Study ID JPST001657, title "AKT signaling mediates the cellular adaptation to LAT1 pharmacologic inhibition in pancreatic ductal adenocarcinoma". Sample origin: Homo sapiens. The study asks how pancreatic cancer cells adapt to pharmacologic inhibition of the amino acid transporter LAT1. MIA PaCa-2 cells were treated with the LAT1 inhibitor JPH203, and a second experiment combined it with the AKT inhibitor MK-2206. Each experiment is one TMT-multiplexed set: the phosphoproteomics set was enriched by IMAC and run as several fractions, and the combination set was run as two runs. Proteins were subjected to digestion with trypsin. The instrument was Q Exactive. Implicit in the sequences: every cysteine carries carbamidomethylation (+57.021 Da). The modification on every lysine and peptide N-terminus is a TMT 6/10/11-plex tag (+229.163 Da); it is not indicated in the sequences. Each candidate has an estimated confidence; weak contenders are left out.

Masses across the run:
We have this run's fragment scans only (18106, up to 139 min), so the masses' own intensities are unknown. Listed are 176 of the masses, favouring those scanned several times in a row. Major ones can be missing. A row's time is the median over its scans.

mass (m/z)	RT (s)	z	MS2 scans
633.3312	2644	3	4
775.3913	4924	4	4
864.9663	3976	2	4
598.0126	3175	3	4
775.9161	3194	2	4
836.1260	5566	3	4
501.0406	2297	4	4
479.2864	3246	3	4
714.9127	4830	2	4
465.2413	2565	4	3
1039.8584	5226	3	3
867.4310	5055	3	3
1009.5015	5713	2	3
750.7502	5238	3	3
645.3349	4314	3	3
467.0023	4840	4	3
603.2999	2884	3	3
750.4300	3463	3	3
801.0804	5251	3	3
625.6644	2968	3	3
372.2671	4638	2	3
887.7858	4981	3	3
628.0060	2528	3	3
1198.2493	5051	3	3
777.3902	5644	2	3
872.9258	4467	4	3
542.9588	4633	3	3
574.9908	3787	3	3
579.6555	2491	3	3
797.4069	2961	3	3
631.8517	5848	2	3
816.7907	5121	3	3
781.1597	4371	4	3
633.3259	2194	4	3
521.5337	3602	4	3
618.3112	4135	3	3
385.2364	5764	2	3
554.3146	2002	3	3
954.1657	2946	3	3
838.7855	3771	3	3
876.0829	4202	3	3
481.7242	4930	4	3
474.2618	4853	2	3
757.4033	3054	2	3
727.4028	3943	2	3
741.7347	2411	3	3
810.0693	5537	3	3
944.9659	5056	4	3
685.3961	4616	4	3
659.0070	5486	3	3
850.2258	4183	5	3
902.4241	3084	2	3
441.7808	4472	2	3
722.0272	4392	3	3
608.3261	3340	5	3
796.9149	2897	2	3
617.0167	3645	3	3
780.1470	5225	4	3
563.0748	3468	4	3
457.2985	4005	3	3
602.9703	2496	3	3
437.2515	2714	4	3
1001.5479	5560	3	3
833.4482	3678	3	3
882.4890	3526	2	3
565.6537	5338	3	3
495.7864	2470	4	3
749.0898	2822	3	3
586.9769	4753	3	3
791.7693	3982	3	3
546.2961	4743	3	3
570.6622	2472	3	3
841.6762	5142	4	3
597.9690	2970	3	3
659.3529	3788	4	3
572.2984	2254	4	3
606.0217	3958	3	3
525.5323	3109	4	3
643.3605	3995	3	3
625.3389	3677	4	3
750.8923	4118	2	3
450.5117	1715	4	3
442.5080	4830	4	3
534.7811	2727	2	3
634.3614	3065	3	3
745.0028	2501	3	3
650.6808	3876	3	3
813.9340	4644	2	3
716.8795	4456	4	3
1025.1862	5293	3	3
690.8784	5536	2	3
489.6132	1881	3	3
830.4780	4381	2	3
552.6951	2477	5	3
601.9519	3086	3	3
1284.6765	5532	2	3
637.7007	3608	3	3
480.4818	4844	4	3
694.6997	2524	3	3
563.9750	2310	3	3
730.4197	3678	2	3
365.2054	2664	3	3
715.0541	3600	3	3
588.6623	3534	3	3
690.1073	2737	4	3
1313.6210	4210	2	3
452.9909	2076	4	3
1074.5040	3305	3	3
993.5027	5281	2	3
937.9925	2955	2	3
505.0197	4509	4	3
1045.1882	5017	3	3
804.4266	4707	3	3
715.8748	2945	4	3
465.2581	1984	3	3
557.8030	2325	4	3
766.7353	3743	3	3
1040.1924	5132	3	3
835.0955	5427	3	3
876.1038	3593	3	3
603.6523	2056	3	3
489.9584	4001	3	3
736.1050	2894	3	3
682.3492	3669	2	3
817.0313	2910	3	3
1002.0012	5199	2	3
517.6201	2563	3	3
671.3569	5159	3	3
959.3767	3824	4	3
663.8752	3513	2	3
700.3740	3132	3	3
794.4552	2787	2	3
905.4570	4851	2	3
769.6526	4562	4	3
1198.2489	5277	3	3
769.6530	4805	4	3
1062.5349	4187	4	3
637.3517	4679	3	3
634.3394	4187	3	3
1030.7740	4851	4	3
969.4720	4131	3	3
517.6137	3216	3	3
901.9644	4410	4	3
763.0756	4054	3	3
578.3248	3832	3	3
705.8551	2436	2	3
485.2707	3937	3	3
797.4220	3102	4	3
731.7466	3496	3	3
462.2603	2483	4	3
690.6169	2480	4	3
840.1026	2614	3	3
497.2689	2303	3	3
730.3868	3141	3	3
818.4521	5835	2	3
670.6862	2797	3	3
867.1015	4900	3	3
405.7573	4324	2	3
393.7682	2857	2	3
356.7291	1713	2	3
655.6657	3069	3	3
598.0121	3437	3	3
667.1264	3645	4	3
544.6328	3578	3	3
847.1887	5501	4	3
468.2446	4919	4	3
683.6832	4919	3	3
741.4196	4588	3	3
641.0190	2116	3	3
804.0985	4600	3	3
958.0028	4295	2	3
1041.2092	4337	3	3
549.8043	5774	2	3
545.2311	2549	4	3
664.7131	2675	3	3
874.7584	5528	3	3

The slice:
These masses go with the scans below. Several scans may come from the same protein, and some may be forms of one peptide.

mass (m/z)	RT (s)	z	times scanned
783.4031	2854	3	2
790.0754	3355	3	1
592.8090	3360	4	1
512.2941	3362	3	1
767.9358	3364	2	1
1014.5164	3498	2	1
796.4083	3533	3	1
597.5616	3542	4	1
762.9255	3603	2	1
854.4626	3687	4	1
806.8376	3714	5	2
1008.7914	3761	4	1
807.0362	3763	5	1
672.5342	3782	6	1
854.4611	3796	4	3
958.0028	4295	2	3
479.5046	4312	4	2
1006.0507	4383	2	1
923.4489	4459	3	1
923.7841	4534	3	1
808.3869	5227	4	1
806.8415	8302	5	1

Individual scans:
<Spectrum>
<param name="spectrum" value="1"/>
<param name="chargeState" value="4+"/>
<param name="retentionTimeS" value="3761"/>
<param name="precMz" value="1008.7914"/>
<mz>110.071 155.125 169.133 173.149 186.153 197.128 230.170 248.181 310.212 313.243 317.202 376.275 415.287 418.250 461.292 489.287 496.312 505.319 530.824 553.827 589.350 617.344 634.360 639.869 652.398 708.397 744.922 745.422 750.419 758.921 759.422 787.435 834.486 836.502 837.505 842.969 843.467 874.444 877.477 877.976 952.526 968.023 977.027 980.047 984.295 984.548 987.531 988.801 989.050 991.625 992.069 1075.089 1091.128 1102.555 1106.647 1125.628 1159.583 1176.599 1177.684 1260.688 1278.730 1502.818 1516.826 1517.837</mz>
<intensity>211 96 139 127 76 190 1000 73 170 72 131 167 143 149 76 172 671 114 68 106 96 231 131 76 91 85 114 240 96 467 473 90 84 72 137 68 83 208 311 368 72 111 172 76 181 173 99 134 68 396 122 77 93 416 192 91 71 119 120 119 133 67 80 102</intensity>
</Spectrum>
Putative IDs:
  STAQQELDGKPASPTPVIVAS[Phospho]HTAN[Deamidated]KEEK isolated at M+1 0.90
Assignments:
376.275: y1
505.319: y2
634.360: y3
991.625: y4
496.312: y4^2
1106.647: y5
553.827: y5^2
1177.684: y6
589.350: y6^2
1278.730: y7
639.869: y7^2
708.397: y8^2
317.202: b1
418.250: b2
489.287: b3
617.344: b4
874.444: b6
987.531: b7
1102.555: b8
1159.583: b9
1516.826: b10
758.921: b10^2
842.969: b12^2
877.477: b13-H2O^2
877.976: b13-NH3^2
977.027: b15-NH3^2
1075.089: b17-NH3^2
461.292: a3
169.133: int PV-CO
197.128: int PV
310.212: int PVI
415.287: int GK
110.071: immonium H
230.170: whole tag
759.422: b10^2 iso1
843.467: b12^2 iso1
1517.837: b10 iso1

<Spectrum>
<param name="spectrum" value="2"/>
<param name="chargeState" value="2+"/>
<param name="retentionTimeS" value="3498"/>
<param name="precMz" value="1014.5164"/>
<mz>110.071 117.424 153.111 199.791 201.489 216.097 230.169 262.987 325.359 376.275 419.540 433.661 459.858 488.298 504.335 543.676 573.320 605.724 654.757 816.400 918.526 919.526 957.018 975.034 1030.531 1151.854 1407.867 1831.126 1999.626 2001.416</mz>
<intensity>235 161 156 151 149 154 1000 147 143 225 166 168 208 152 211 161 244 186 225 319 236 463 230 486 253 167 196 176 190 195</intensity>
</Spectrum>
Putative IDs:
  SAQGSSS[Phospho]PVPSMVQK 0.40
  SAQGSS[Phospho]SPVPSMVQK 0.20
  SAQGS[Phospho]SSPVPSMVQK 0.20
  SAQGSSSPVPS[Phospho]MVQK 0.10
Too few site-determining ions to place the modification firmly.
Assignments (best match):
376.275: y1
504.335: y2
918.526: y6
573.320: b4
816.400: b7-H3PO4
488.298: a3
230.169: whole tag

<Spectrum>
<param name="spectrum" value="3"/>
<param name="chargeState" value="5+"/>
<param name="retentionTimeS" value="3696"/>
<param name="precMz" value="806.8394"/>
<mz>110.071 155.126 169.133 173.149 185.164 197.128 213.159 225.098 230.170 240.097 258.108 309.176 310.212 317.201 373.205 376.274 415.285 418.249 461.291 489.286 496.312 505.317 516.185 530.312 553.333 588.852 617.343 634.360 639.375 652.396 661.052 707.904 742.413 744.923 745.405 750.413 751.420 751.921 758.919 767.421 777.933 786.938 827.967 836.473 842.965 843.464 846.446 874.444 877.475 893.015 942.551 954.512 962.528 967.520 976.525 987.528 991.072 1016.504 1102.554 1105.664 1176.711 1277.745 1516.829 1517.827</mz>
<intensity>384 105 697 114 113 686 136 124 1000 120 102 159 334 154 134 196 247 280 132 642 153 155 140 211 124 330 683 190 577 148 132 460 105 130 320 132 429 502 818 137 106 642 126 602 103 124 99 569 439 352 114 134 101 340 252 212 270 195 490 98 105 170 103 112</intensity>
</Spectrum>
Putative IDs:
  STAQQELDGKPAS[Phospho]PTPVIVASHTANKEEK 0.90
  STAQQELDGKPASPT[Phospho]PVIVASHTANKEEK 0.05
Too few site-determining ions to place the modification firmly.
Assignments (best match):
376.274: y1
505.317: y2
634.360: y3
496.312: y4^2
1105.664: y5
553.333: y5^2
588.852: y6^2
1277.745: y7
639.375: y7^2
707.904: y8^2
751.420: y9^2
786.938: y10^2
836.473: y11^2
893.015: y12^2
942.551: y13^2
991.072: y14^2
661.052: y14^3
317.201: b1
418.249: b2
489.286: b3
617.343: b4
745.405: b5
874.444: b6
987.528: b7
1102.554: b8
1516.829: b10
758.919: b10^2
842.965: b12^2
742.413: y9-H2O^2
777.933: y10-H2O^2
827.967: y11-NH3^2
750.413: b10-NH3^2
877.475: b13-H3PO4^2
976.525: b15-H3PO4^2
1016.504: b15-H2O^2
461.291: a3
846.446: a6
169.133: int PV-CO
185.164: int VI-CO
197.128: int PV
213.159: int VI
225.098: int SH
240.097: int QE-H2O
258.108: int QE
310.212: int PVI
415.285: int GK
530.312: int DGK
110.071: immonium H
230.170: whole tag
751.921: y9^2 iso1
843.464: b12^2 iso1
1517.827: b10 iso1

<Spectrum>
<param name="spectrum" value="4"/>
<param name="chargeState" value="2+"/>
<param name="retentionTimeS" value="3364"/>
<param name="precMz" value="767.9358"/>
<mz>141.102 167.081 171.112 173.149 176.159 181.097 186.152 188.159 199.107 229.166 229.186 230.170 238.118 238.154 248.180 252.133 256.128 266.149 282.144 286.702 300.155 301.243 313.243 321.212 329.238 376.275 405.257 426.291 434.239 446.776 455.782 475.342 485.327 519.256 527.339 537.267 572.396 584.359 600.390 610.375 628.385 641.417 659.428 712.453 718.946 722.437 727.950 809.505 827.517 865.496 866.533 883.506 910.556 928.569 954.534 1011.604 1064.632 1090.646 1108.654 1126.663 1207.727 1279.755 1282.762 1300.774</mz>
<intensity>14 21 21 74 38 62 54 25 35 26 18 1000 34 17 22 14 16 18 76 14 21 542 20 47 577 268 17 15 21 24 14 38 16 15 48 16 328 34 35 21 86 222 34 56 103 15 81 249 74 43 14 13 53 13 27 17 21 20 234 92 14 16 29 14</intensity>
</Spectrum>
Putative IDs:
  VPTTPAS[Phospho]PVK 0.99
Assignments:
376.275: y1
475.342: y2
572.396: y3
329.238: b1
426.291: b2
527.339: b3
628.385: b4
641.417: y4-H3PO4
712.453: y5-H3PO4
809.505: y6-H3PO4
405.257: y6-H3PO4^2
910.556: y7-H3PO4
455.782: y7-H3PO4^2
1011.604: y8-H3PO4
1108.654: y9-H3PO4
610.375: b4-H2O
865.496: b7-H3PO4
301.243: a1
600.390: a4
718.946: prec-H3PO4^2
171.112: int PT-CO
181.097: int PT-H2O
199.107: int PT
282.144: int PTT-H2O
300.155: int PTT
230.170: whole tag

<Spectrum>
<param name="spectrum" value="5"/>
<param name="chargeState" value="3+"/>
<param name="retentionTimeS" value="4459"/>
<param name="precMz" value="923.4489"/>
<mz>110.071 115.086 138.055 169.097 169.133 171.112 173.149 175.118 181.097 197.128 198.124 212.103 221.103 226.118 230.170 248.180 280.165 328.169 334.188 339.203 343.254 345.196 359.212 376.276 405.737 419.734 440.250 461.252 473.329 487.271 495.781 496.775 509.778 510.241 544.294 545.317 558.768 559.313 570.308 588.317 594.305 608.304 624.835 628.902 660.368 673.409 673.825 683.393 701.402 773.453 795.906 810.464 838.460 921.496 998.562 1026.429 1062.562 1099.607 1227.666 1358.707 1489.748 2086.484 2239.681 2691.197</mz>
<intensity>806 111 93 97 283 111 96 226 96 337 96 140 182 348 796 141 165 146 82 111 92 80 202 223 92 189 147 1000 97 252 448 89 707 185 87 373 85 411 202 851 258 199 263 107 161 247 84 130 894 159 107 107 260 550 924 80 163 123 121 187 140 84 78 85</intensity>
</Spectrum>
Putative IDs:
  EQTLHT[Phospho]PVMMQTPQLTSTIM[Oxidation]R 0.95
Assignments:
175.118: y1
1062.562: y9
359.212: b1
487.271: b2
588.317: b3
701.402: b4
838.460: b5
419.734: b5^2
510.241: b6^2
558.768: b7^2
608.304: b8^2
673.825: b9^2
660.368: y6-CH4SO
773.453: y7-CH4SO
998.562: y9-CH4SO
1099.607: y10-CH4SO
1227.666: y11-CH4SO
1358.707: y12-CH4SO
1489.748: y13-CH4SO
570.308: b3-H2O
683.393: b4-H2O
921.496: b6-H3PO4
461.252: b6-H3PO4^2
509.778: b7-H3PO4^2
559.313: b8-H3PO4^2
624.835: b9-H3PO4^2
673.409: a4
810.464: a5
169.133: int PV-CO
197.128: int PV
198.124: int PQ-CO
226.118: int PQ
328.169: int PVM
339.203: int PQL
440.250: int TPQL
110.071: immonium H
230.170: whole tag

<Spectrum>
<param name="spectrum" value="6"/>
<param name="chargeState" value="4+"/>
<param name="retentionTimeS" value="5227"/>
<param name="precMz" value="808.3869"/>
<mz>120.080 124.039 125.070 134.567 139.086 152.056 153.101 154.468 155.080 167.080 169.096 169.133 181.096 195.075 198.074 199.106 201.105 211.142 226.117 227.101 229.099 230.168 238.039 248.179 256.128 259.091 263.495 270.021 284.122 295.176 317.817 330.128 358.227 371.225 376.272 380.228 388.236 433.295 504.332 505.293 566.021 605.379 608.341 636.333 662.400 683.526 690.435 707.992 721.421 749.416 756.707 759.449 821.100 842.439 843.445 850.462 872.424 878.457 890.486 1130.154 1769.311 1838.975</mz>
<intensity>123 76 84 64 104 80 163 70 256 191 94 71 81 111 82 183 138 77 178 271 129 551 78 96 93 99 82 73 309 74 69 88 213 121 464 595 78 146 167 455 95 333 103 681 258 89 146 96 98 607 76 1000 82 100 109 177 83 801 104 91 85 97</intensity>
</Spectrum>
Putative IDs:
  GAFMLEPEGM[Oxidation]S[Phospho]PMEPAGVSPMPGTQK 0.35
  GAFMLEPEGMS[Phospho]PM[Oxidation]EPAGVSPMPGTQK 0.25
  GAFMLEPEGM[Oxidation]SPMEPAGVS[Phospho]PMPGTQK 0.25
Too few site-determining ions to place the modification firmly.
Assignments (best match):
376.272: y1
504.332: y2
605.379: y3
662.400: y4
759.449: y5
380.228: y5^2
890.486: y6
358.227: b2
505.293: b3
636.333: b4
749.416: b5
878.457: b6
371.225: y5-H2O^2
608.341: a4
721.421: a5
850.462: a6
155.080: int PG
169.096: int PA
199.106: int EP-CO
201.105: int PM-CO
226.117: int PAG
227.101: int EP
229.099: int PM
256.128: int PGT
284.122: int PEG
120.080: immonium F
230.168: whole tag

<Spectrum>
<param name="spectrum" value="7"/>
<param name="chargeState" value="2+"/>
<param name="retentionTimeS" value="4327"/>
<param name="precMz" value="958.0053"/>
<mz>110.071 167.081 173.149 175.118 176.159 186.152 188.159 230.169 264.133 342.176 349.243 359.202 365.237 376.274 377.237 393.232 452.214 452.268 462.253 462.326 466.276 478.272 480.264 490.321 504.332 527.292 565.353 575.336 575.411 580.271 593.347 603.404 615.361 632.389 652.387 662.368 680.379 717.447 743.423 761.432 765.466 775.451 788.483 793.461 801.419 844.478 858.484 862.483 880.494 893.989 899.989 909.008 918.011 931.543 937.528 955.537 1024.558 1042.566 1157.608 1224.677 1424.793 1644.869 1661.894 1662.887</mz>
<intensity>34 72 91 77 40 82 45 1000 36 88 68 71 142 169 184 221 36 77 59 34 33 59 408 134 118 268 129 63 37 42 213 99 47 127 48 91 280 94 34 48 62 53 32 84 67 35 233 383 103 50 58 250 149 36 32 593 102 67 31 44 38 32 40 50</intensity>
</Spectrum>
Putative IDs:
  YSISLS[Phospho]PPEQQK 0.99
Assignments:
376.274: y1
504.332: y2
632.389: y3
761.432: y4
858.484: y5
955.537: y6
478.272: y6^2
393.232: b1
480.264: b2
593.347: b3
680.379: b4
793.461: b5
615.361: y3-NH3
743.423: y4-H2O
937.528: y6-H2O
1024.558: y7-H3PO4
1224.677: y9-H3PO4
1424.793: y11-H3PO4
462.253: b2-H2O
575.336: b3-H2O
662.368: b4-H2O
775.451: b5-H2O
862.483: b6-H3PO4
365.237: a1
452.268: a2
565.353: a3
652.387: a4
765.466: a5
909.008: prec-H3PO4^2
452.214: int PPEQ
580.271: int PPEQQ
230.169: whole tag

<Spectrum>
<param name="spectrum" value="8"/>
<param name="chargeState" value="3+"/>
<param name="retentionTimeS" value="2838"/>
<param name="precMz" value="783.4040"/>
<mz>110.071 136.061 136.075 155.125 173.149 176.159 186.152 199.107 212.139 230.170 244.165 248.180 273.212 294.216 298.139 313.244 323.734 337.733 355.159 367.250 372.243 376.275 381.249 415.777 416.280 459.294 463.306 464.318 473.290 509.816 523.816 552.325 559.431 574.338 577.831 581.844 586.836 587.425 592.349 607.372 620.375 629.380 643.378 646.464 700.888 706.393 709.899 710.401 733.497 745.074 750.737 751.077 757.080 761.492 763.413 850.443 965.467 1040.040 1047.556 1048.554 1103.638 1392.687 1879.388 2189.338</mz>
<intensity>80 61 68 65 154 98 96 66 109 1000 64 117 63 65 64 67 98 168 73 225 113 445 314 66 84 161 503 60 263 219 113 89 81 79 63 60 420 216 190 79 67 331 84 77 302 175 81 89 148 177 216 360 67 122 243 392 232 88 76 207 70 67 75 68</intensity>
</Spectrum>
Putative IDs:
  KSSPSTGS[Phospho]LDSGNESK 0.99
Assignments:
376.275: y1
463.306: y2
592.349: y3
706.393: y4
763.413: y5
850.443: y6
965.467: y7
587.425: b1
294.216: b1^2
337.733: b2^2
761.492: b3
381.249: b3^2
473.290: b5^2
523.816: b6^2
1103.638: b7
552.325: b7^2
574.338: y3-H2O
1392.687: y12-H3PO4
372.243: b3-H2O^2
586.836: b8-H3PO4^2
643.378: b9-H3PO4^2
700.888: b10-H3PO4^2
559.431: a1
646.464: a2
733.497: a3
750.737: prec-H3PO4^3
230.170: whole tag
751.077: prec-H3PO4^3 iso1

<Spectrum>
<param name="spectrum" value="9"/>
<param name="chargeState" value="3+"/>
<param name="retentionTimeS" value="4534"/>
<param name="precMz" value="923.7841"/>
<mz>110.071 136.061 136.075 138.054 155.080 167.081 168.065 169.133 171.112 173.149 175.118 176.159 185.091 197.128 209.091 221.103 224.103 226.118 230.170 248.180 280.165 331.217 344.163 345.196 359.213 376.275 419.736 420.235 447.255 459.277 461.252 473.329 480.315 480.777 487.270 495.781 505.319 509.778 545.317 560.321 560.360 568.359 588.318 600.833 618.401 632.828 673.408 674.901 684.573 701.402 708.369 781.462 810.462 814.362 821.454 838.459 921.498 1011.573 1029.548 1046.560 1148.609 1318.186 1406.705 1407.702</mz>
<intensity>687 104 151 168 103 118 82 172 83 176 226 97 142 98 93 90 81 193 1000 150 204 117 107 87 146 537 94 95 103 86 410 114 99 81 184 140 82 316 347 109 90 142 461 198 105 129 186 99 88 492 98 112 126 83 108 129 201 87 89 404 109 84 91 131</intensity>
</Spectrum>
Putative IDs:
  EQTLHT[Phospho]PVM[Oxidation]MQTPQLTSTIMR isolated at M+1 0.95
Assignments:
175.118: y1
708.369: y6
821.454: y7
1046.560: y9
1406.705: y12
359.213: b1
487.270: b2
588.318: b3
701.402: b4
838.459: b5
419.736: b5^2
921.498: b6-H3PO4
461.252: b6-H3PO4^2
509.778: b7-H3PO4^2
632.828: b9-H3PO4^2
331.217: a1
459.277: a2
560.321: a3
673.408: a4
810.462: a5
169.133: int PV-CO
197.128: int PV
226.118: int PQ
344.163: int PVM[Oxidation]
110.071: immonium H
230.170: whole tag
420.235: b5^2 iso1
1407.702: y12 iso1

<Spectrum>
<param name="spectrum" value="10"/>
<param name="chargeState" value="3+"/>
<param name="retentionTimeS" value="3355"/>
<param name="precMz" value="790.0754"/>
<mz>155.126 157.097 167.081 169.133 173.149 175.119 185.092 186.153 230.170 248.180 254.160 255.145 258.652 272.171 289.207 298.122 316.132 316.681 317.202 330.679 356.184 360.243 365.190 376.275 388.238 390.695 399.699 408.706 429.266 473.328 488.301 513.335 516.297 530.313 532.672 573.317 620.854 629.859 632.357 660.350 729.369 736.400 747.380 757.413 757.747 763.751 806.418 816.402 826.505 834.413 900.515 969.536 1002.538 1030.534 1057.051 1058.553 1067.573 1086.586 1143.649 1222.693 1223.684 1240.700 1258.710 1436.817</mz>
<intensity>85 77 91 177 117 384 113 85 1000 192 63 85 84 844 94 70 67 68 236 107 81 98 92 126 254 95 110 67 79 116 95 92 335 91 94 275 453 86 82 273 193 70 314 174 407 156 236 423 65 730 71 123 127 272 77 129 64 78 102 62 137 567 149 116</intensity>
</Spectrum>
Putative IDs:
  SAQGSSSPVPSMVQKS[Phospho]PR 0.98
Assignments:
175.119: y1
272.171: y2
317.202: b1
388.238: b2
516.297: b3
573.317: b4
660.350: b5
747.380: b6
834.413: b7
1030.534: b9
254.160: y2-H2O
255.145: y2-NH3
826.505: y5-H3PO4
1143.649: y8-H3PO4
1240.700: y9-H3PO4
620.854: y9-H3PO4^2
1436.817: y11-H3PO4
729.369: b6-H2O
816.402: b7-H2O
289.207: a1
360.243: a2
488.301: a3
632.357: a5
806.418: a7
1002.538: a9
757.413: prec-H3PO4^3
157.097: int SP-CO
167.081: int SP-H2O
185.092: int SP
298.122: int PSM-H2O
316.132: int PSM
900.515: int PSMVQK
230.170: whole tag
757.747: prec-H3PO4^3 iso1

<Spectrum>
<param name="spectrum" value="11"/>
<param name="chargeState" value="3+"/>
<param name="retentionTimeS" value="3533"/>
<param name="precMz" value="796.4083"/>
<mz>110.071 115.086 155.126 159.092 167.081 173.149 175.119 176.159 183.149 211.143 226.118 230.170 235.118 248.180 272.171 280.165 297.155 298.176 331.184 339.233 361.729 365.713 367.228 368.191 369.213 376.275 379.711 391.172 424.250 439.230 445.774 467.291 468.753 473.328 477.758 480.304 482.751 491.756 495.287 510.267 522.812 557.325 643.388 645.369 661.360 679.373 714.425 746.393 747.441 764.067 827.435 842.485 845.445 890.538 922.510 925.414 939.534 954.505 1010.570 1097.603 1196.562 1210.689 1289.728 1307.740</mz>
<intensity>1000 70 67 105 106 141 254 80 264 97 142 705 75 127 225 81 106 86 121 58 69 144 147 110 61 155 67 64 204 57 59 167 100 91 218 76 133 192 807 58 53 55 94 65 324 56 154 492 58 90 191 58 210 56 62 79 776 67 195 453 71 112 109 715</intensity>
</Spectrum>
Putative IDs:
  HGAPS[Phospho]PSHPISAPQAAAAAALR 0.95
Assignments:
175.119: y1
643.388: y7
714.425: y8
842.485: y9
939.534: y10
1010.570: y11
1097.603: y12
1210.689: y13
1307.740: y14
367.228: b1
424.250: b2
495.287: b3
922.510: y10-NH3
1289.728: y14-H2O
645.369: y14-H2O^2
661.360: b5-H3PO4
331.184: b5-H3PO4^2
379.711: b6-H3PO4^2
845.445: b7-H3PO4
925.414: b7-H2O
491.756: b8-H3PO4^2
339.233: a1
467.291: a3
183.149: int PI-CO
211.143: int PI
226.118: int PQ
235.118: int HP
280.165: int PIS-H2O
297.155: int APQ
298.176: int PIS
368.191: int APQA
369.213: int PISA
439.230: int PQAAA
510.267: int PQAAAA
110.071: immonium H
230.170: whole tag

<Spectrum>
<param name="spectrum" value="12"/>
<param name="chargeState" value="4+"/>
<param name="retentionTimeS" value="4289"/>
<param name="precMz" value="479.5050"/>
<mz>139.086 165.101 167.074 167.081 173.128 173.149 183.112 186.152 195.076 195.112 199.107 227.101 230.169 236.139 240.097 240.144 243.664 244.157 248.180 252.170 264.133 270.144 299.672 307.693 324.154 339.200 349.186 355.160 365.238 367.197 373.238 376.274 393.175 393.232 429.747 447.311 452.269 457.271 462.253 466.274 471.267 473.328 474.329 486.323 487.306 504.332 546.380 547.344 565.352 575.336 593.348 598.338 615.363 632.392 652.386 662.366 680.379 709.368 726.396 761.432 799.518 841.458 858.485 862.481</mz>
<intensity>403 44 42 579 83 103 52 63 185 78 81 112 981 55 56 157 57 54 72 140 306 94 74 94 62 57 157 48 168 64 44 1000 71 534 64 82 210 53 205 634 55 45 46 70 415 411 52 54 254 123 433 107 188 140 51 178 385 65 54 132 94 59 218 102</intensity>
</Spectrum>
Same neutral mass as scan 7, in a different charge state. Shared peaks include that scan's b1, b3, b4, y1, y2, y3, y4 and y5.
Putative IDs:
  YSISLS[Phospho]PPEQQK 0.98
Assignments:
376.274: y1
504.332: y2
632.392: y3
761.432: y4
858.485: y5
429.747: y5^2
393.232: b1
593.348: b3
680.379: b4
486.323: y2-H2O
487.306: y2-NH3
244.157: y2-NH3^2
615.363: y3-NH3
841.458: y5-NH3
709.368: y10-H2O^2
462.253: b2-H2O
575.336: b3-H2O
662.366: b4-H2O
862.481: b6-H3PO4
365.238: a1
452.269: a2
565.352: a3
652.386: a4
195.112: int PP
199.107: int PE-CO
227.101: int PE
324.154: int PPE
355.160: int PEQ
230.169: whole tag

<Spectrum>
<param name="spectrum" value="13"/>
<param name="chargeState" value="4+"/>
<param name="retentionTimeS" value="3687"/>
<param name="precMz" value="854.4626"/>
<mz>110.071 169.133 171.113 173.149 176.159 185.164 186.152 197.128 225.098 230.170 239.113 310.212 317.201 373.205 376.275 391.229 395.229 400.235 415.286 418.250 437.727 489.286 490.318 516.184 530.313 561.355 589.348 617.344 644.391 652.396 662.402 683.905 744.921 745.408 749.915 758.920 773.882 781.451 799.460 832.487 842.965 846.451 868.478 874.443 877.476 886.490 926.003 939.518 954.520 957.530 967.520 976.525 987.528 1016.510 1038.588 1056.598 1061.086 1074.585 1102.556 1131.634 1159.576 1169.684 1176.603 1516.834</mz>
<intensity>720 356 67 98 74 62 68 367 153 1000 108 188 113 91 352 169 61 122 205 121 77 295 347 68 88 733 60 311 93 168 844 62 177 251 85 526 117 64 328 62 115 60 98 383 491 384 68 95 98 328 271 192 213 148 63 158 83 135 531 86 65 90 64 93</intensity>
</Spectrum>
Compared with scan 3, this peptide measures about 615.34 Da lighter. The peaks in common include that scan's b5, b6, b7, b8, b10, b10^2, b12^2 and y1. Shifted by that mass, divided by the ion's charge: that scan's y5 to 490.318 (y2 here), y7 to 662.402 (y4 here), y8^2 to 400.235 (y5^2 here).
Putative IDs:
  STAQQELDGKPAS[Phospho]PTPVIVASHTANK 0.95
Assignments:
376.275: y1
490.318: y2
561.355: y3
662.402: y4
799.460: y5
400.235: y5^2
886.490: y6
957.530: y7
1056.598: y8
1169.684: y9
317.201: b1
418.250: b2
489.286: b3
617.344: b4
745.408: b5
874.443: b6
987.528: b7
1102.556: b8
1159.576: b9
1516.834: b10
758.920: b10^2
842.965: b12^2
644.391: y4-H2O
781.451: y5-H2O
391.229: y5-H2O^2
868.478: y6-H2O
939.518: y7-H2O
1038.588: y8-H2O
749.915: b10-H2O^2
877.476: b13-H3PO4^2
926.003: b14-H3PO4^2
976.525: b15-H3PO4^2
1016.510: b15-H2O^2
1074.585: b17-H3PO4^2
589.348: a4
846.451: a6
169.133: int PV-CO
171.113: int VA
197.128: int PV
225.098: int SH
239.113: int HT
310.212: int PVI
395.229: int PTPV
415.286: int GK
530.313: int DGK
110.071: immonium H
230.170: whole tag

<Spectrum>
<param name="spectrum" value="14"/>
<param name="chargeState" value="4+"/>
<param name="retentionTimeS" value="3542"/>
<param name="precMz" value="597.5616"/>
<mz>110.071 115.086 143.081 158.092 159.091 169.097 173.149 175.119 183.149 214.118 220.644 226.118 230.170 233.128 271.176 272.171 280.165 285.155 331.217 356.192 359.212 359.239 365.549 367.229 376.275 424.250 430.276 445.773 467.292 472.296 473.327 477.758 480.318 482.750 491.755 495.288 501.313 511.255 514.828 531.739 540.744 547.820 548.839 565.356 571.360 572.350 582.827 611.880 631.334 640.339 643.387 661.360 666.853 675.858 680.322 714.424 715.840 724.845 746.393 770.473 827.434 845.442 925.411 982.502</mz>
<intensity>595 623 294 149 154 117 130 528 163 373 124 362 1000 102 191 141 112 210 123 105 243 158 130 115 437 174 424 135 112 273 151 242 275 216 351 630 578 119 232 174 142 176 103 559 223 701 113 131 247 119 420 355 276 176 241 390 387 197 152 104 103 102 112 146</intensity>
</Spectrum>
The same neutral mass as scan 11, in a different charge state and at about the same time. Shared peaks include that scan's b1, b2, b3, y1, y7 and y8.
Putative IDs:
  HGAPS[Phospho]PSHPISAPQAAAAAALR 0.95
Assignments:
175.119: y1
359.239: y3
430.276: y4
501.313: y5
572.350: y6
643.387: y7
714.424: y8
367.229: b1
424.250: b2
495.288: b3
540.744: b8^2
724.845: b12^2
158.092: y1-NH3
271.176: y2-NH3
661.360: b5-H3PO4
845.442: b7-H3PO4
925.411: b7-H2O
491.755: b8-H3PO4^2
531.739: b8-H2O^2
640.339: b11-H3PO4^2
680.322: b11-H2O^2
675.858: b12-H3PO4^2
715.840: b12-H2O^2
467.292: a3
115.086: int AA-CO
143.081: int AA
169.097: int AP
214.118: int AAA
226.118: int PQ
285.155: int AAAA
110.071: immonium H
230.170: whole tag

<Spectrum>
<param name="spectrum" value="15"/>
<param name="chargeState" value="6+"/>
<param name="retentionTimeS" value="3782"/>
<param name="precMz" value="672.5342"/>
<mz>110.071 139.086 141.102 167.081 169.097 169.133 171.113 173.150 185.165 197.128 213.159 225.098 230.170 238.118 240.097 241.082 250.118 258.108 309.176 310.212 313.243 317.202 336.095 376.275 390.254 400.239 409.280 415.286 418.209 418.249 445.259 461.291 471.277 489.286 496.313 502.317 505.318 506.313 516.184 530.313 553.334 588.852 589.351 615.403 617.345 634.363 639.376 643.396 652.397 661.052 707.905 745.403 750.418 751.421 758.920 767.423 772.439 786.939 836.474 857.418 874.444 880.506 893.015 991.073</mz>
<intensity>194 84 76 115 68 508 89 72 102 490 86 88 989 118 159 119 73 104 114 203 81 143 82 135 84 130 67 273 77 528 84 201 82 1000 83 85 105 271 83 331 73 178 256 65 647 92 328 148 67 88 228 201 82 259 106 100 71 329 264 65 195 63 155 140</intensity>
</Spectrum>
The same neutral mass as scan 3, in a different charge state. Shared peaks include scan 3's y7^2, y8^2, y9^2, y10^2, y11^2, y12^2, y14^2 and y14^3.
Putative IDs:
  STAQQELDGKPAS[Phospho]PTPVIVASHTANKEEK 0.55
  STAQQELDGKPASPT[Phospho]PVIVASHTANKEEK 0.40
Too few site-determining ions to place the modification firmly.
Assignments (best match):
376.275: y1
505.318: y2
634.363: y3
496.313: y4^2
553.334: y5^2
588.852: y6^2
639.376: y7^2
707.905: y8^2
751.421: y9^2
786.939: y10^2
836.474: y11^2
893.015: y12^2
991.073: y14^2
661.052: y14^3
317.202: b1
418.249: b2
489.286: b3
617.345: b4
745.403: b5
874.444: b6
758.920: b10^2
400.239: b2-H2O
471.277: b3-H2O
857.418: b6-NH3
390.254: a2
461.291: a3
589.351: a4
141.102: int PA-CO
169.097: int PA
169.133: int PV-CO
171.113: int VA
185.165: int VI-CO
197.128: int PV
213.159: int VI
225.098: int SH
240.097: int QE-H2O
258.108: int QE
310.212: int PVI
336.095: int PAS[Phospho]
409.280: int PVIV
415.286: int GK
530.313: int DGK
643.396: int LDGK
110.071: immonium H
230.170: whole tag

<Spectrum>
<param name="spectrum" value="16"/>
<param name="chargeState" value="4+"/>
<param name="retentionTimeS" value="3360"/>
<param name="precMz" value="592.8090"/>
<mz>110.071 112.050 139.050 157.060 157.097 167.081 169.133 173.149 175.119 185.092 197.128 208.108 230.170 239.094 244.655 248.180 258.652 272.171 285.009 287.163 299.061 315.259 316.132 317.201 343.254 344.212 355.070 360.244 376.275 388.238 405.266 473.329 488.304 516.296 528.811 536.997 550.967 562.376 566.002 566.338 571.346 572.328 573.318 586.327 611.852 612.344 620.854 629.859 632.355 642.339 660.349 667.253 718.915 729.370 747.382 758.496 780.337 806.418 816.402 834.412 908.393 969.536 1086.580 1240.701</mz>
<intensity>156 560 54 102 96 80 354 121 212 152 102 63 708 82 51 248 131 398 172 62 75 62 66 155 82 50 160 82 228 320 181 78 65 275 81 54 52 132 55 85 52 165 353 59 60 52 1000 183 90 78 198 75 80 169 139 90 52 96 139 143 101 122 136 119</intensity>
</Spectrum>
Same neutral mass as scan 10, at another charge and at about the same time. Shared peaks include scan 10's b2, b3, b4, b5, b6, b7, y1 and y2.
Putative IDs:
  SAQGSSSPVPSMVQKS[Phospho]PR 0.98
Assignments:
175.119: y1
272.171: y2
317.201: b1
388.238: b2
516.296: b3
573.318: b4
660.349: b5
747.382: b6
834.412: b7
528.811: y7-H3PO4^2
572.328: y8-H3PO4^2
1240.701: y9-H3PO4
620.854: y9-H3PO4^2
718.915: y11-H3PO4^2
642.339: b5-H2O
729.370: b6-H2O
816.402: b7-H2O
360.244: a2
488.304: a3
632.355: a5
806.418: a7
157.097: int SP-CO
167.081: int SP-H2O
169.133: int PV-CO
185.092: int SP
197.128: int PV
316.132: int PSM
230.170: whole tag

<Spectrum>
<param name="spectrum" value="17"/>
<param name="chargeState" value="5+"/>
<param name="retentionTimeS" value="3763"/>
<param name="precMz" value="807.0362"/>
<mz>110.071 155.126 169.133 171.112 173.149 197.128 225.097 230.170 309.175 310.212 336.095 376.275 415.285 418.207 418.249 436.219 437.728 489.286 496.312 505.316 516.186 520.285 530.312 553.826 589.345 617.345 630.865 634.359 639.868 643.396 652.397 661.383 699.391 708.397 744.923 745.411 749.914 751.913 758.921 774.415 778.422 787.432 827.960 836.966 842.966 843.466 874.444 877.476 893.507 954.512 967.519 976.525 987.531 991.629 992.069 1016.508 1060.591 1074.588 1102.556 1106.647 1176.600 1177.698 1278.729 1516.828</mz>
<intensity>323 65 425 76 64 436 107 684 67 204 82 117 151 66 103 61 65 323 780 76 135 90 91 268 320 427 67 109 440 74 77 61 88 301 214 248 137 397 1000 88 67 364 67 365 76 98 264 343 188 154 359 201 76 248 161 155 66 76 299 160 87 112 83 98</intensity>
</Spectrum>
Compared with scan 3, this peptide measures about 0.98 Da heavier. The peaks in common include that scan's b8, b10, b10^2, b12^2, y1, y2, y3 and y4^2. Moved by the same mass, divided by the ion's charge: scan 3's y5 to 1106.647, y5^2 to 553.826, y6^2 to 589.345, y7 to 1278.729, y7^2 to 639.868.
Putative IDs:
  STAQQELDGKPASPTPVIVAS[Phospho]HTAN[Deamidated]KEEK 0.90
Assignments:
376.275: y1
505.316: y2
634.359: y3
496.312: y4^2
1106.647: y5
553.826: y5^2
589.345: y6^2
1278.729: y7
639.868: y7^2
708.397: y8^2
418.249: b2
489.286: b3
617.345: b4
745.411: b5
874.444: b6
987.531: b7
1102.556: b8
1516.828: b10
758.921: b10^2
842.966: b12^2
630.865: y7-H2O^2
699.391: y8-H2O^2
778.422: y10-H3PO4^2
827.960: y11-H3PO4^2
749.914: b10-H2O^2
877.476: b13-H2O^2
976.525: b15-H2O^2
1074.588: b17-H2O^2
169.133: int PV-CO
171.112: int VA
197.128: int PV
310.212: int PVI
415.285: int GK
530.312: int DGK
643.396: int LDGK
110.071: immonium H
230.170: whole tag
843.466: b12^2 iso1

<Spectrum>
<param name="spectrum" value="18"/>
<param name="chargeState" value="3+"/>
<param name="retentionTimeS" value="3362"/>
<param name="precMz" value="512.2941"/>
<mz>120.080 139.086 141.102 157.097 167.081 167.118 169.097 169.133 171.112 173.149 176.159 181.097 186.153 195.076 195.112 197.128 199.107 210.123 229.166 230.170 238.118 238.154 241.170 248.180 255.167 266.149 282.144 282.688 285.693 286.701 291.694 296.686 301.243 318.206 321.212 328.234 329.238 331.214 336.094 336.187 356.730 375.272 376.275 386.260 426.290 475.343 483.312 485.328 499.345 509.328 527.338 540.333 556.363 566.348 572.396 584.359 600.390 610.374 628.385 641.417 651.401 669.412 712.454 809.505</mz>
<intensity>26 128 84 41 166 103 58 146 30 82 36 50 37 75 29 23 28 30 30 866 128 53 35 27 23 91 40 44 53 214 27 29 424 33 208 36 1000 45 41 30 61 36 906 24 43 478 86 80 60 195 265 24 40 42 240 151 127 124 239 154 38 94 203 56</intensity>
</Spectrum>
Same neutral mass as scan 4, at another charge and at about the same time. The peaks in common include that scan's b1, b2, b3, b4, y1, y2 and y3.
Putative IDs:
  VPTTPAS[Phospho]PVK 0.99
Assignments:
376.275: y1
475.343: y2
572.396: y3
286.701: y3^2
329.238: b1
426.290: b2
527.338: b3
628.385: b4
641.417: y4-H3PO4
321.212: y4-H3PO4^2
712.454: y5-H3PO4
356.730: y5-H3PO4^2
809.505: y6-H3PO4
509.328: b3-H2O
610.374: b4-H2O
301.243: a1
499.345: a3
600.390: a4
141.102: int PA-CO
169.097: int PA
169.133: int PV-CO
171.112: int PT-CO
181.097: int PT-H2O
197.128: int PV
199.107: int PT
336.094: int PAS[Phospho]
230.170: whole tag

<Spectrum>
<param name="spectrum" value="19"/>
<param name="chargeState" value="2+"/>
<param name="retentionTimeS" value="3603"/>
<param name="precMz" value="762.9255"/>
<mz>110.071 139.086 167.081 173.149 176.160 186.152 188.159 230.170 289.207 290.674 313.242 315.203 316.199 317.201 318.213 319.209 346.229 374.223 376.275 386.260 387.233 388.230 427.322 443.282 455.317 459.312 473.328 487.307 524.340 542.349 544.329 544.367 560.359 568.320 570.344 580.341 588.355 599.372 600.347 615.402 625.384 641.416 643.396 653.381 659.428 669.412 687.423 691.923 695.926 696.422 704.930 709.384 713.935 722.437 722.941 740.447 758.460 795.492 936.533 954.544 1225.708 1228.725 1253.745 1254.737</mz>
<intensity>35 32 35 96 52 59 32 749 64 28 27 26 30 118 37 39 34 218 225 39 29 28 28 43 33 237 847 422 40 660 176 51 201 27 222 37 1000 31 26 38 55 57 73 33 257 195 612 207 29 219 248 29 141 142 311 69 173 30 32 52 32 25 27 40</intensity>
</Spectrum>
Putative IDs:
  SGLTVPT[Phospho]SPK 0.75
  SGLTVPTS[Phospho]PK 0.25
Too few site-determining ions to place the modification firmly.
Assignments (best match):
376.275: y1
473.328: y2
560.359: y3
317.201: b1
374.223: b2
487.307: b3
588.355: b4
687.423: b5
455.317: y2-H2O
542.349: y3-H2O
643.396: y4-H3PO4
740.447: y5-H3PO4
570.344: b4-H2O
669.412: b5-H2O
954.544: b8-H3PO4
289.207: a1
346.229: a2
459.312: a3
659.428: a5
713.935: prec-H3PO4^2
230.170: whole tag

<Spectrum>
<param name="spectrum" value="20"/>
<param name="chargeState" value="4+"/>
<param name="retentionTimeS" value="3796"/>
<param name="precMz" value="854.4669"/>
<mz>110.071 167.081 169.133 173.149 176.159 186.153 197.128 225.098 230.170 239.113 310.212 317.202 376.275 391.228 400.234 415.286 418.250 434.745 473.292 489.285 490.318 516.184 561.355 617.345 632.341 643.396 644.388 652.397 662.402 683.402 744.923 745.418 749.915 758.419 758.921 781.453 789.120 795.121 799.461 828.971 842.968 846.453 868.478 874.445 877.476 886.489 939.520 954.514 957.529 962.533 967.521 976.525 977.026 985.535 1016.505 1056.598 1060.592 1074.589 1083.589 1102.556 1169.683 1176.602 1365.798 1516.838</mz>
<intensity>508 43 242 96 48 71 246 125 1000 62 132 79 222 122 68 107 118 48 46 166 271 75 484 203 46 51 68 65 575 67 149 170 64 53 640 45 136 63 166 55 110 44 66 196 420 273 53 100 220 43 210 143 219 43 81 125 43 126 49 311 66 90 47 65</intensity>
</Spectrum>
The same precursor as scan 13, but 2 min later. The peaks in common include scan 13's y3, y4, y5, y5^2, y6, y7, y8 and y9.
Putative IDs:
  STAQQELDGKPAS[Phospho]PTPVIVASHTANK 0.80
  STAQQELDGKPASPT[Phospho]PVIVASHTANK 0.10
Too few site-determining ions to place the modification firmly.
Assignments (best match):
376.275: y1
490.318: y2
561.355: y3
662.402: y4
799.461: y5
400.234: y5^2
886.489: y6
957.529: y7
1056.598: y8
1169.683: y9
1365.798: y11
683.402: y11^2
317.202: b1
418.250: b2
489.285: b3
617.345: b4
874.445: b6
1102.556: b8
1516.838: b10
758.921: b10^2
842.968: b12^2
473.292: y2-NH3
644.388: y4-H2O
781.453: y5-H2O
391.228: y5-H2O^2
868.478: y6-H2O
434.745: y6-H2O^2
939.520: y7-H2O
749.915: b10-H2O^2
877.476: b13-H3PO4^2
976.525: b15-H3PO4^2
1016.505: b15-H2O^2
1074.589: b17-H3PO4^2
846.453: a6
169.133: int PV-CO
197.128: int PV
225.098: int SH
239.113: int HT
310.212: int PVI
415.286: int GK
643.396: int LDGK
110.071: immonium H
230.170: whole tag
977.026: b15-H3PO4^2 iso1

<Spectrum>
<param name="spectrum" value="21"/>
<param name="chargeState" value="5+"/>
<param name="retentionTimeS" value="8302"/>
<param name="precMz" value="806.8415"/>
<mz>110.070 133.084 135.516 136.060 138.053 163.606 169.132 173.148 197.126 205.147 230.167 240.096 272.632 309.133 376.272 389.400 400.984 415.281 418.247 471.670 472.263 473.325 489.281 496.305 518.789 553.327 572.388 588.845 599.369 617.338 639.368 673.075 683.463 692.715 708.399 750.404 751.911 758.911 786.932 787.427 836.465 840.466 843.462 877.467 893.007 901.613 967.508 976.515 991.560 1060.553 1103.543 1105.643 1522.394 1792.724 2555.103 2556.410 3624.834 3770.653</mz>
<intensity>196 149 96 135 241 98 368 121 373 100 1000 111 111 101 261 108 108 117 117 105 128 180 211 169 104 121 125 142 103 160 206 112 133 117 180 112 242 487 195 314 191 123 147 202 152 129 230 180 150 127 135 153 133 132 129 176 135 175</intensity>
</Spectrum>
The same precursor as scan 3, but 77 min later. Shared peaks include scan 3's y4^2, y5, y5^2, y6^2, y7^2, y10^2, y11^2 and y12^2.
Putative IDs:
  STAQQELDGKPAS[Phospho]PTPVIVASHTANKEEK 0.90
  STAQQELDGKPASPT[Phospho]PVIVASHTANKEEK 0.05
Too few site-determining ions to place the modification firmly.
Assignments (best match):
376.272: y1
496.305: y4^2
1105.643: y5
553.327: y5^2
588.845: y6^2
639.368: y7^2
472.263: y8^3
786.932: y10^2
836.465: y11^2
893.007: y12^2
418.247: b2
489.281: b3
617.338: b4
758.911: b10^2
750.404: b10-NH3^2
877.467: b13-H3PO4^2
976.515: b15-H3PO4^2
110.070: immonium H
230.167: whole tag
787.427: y10^2 iso1

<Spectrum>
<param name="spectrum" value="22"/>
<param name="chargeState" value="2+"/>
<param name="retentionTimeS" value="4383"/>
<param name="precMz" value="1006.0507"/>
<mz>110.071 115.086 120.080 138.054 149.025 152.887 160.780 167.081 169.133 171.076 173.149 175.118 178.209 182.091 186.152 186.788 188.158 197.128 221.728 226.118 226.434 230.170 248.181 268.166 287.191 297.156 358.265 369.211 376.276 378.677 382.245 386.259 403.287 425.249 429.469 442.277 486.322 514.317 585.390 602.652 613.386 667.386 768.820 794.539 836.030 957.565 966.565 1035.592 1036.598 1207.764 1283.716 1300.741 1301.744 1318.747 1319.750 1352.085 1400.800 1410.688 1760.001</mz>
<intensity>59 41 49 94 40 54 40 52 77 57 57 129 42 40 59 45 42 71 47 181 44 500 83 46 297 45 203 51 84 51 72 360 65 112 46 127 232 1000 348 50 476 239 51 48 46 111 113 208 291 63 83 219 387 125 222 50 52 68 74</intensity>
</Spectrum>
Putative IDs:
  GVQVPVS[Phospho]PGTIPQPVAR 0.99
Assignments:
175.118: y1
442.277: y4
667.386: y6
1035.592: y10
287.191: b1
386.259: b2
514.317: b3
613.386: b4
425.249: y4-NH3
1300.741: y13-H3PO4
358.265: a2
486.322: a3
585.390: a4
169.133: int VP-CO
197.128: int VP
226.118: int PQ
268.166: int PVA
369.211: int PGTI
230.170: whole tag

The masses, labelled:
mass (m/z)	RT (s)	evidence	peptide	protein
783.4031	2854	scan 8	KSSPSTGS[Phospho]LDSGNESK	ACAP2
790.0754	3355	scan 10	SAQGSSSPVPSMVQKS[Phospho]PR	NUP214
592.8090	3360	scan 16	SAQGSSSPVPSMVQKS[Phospho]PR	NUP214
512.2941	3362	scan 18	VPTTPAS[Phospho]PVK	JADE1
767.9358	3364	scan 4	VPTTPAS[Phospho]PVK	JADE1
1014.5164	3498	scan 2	SAQGSSS[Phospho]PVPSMVQK (site uncertain)	NUP214
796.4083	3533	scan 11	HGAPS[Phospho]PSHPISAPQAAAAAALR	NUP214
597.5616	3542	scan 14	HGAPS[Phospho]PSHPISAPQAAAAAALR	NUP214
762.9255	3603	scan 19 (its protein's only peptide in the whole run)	SGLTVPT[Phospho]SPK (site uncertain)	PDCD4 (rests on one peptide)
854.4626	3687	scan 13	STAQQELDGKPAS[Phospho]PTPVIVASHTANK	COPB2
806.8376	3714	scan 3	STAQQELDGKPAS[Phospho]PTPVIVASHTANKEEK (site uncertain)	COPB2
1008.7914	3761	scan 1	STAQQELDGKPASPTPVIVAS[Phospho]HTAN[Deamidated]KEEK isolated at M+1	COPB2
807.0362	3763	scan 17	STAQQELDGKPASPTPVIVAS[Phospho]HTAN[Deamidated]KEEK	COPB2
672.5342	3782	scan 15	STAQQELDGKPAS[Phospho]PTPVIVASHTANKEEK (site uncertain)	COPB2
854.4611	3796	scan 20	STAQQELDGKPAS[Phospho]PTPVIVASHTANK (site uncertain)	COPB2
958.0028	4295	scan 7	YSISLS[Phospho]PPEQQK	ACAP2
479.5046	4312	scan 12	YSISLS[Phospho]PPEQQK	ACAP2
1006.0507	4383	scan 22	GVQVPVS[Phospho]PGTIPQPVAR	JADE1
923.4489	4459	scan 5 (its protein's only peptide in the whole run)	EQTLHT[Phospho]PVMMQTPQLTSTIM[Oxidation]R	STAG2 (rests on one peptide)
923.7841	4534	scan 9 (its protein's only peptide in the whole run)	EQTLHT[Phospho]PVM[Oxidation]MQTPQLTSTIMR isolated at M+1	STAG2 (rests on one peptide)
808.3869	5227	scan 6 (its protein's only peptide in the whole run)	GAFMLEPEGM[Oxidation]S[Phospho]PMEPAGVSPMPGTQK (site uncertain)	NCAPH2 (rests on one peptide)
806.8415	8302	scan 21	STAQQELDGKPAS[Phospho]PTPVIVASHTANKEEK (site uncertain)	COPB2

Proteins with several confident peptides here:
- Scans 1, 3, 13, 15, 17, 20 and 21: 2 peptides of Coatomer subunit beta' (COPB2, P35606). These scans cover residues 847-875 of its 906 residues.
- Scans 2, 10, 11, 14 and 16: 3 peptides of Nuclear pore complex protein Nup214 (NUP214, P35658). These scans cover residues 651-668 and 1077-1098 of its 2090 residues.
- Scans 4, 18 and 22: 2 peptides of Protein Jade-1 (JADE1, Q6IE81). These scans cover residues 83-99 and 737-746 of its 842 residues.
- Scans 7, 8 and 12: 2 peptides of Arf-GAP with coiled-coil, ANK repeat and PH domain-containing protein 2 (ACAP2, Q15057). These scans cover residues 377-392 and 516-527 of its 778 residues.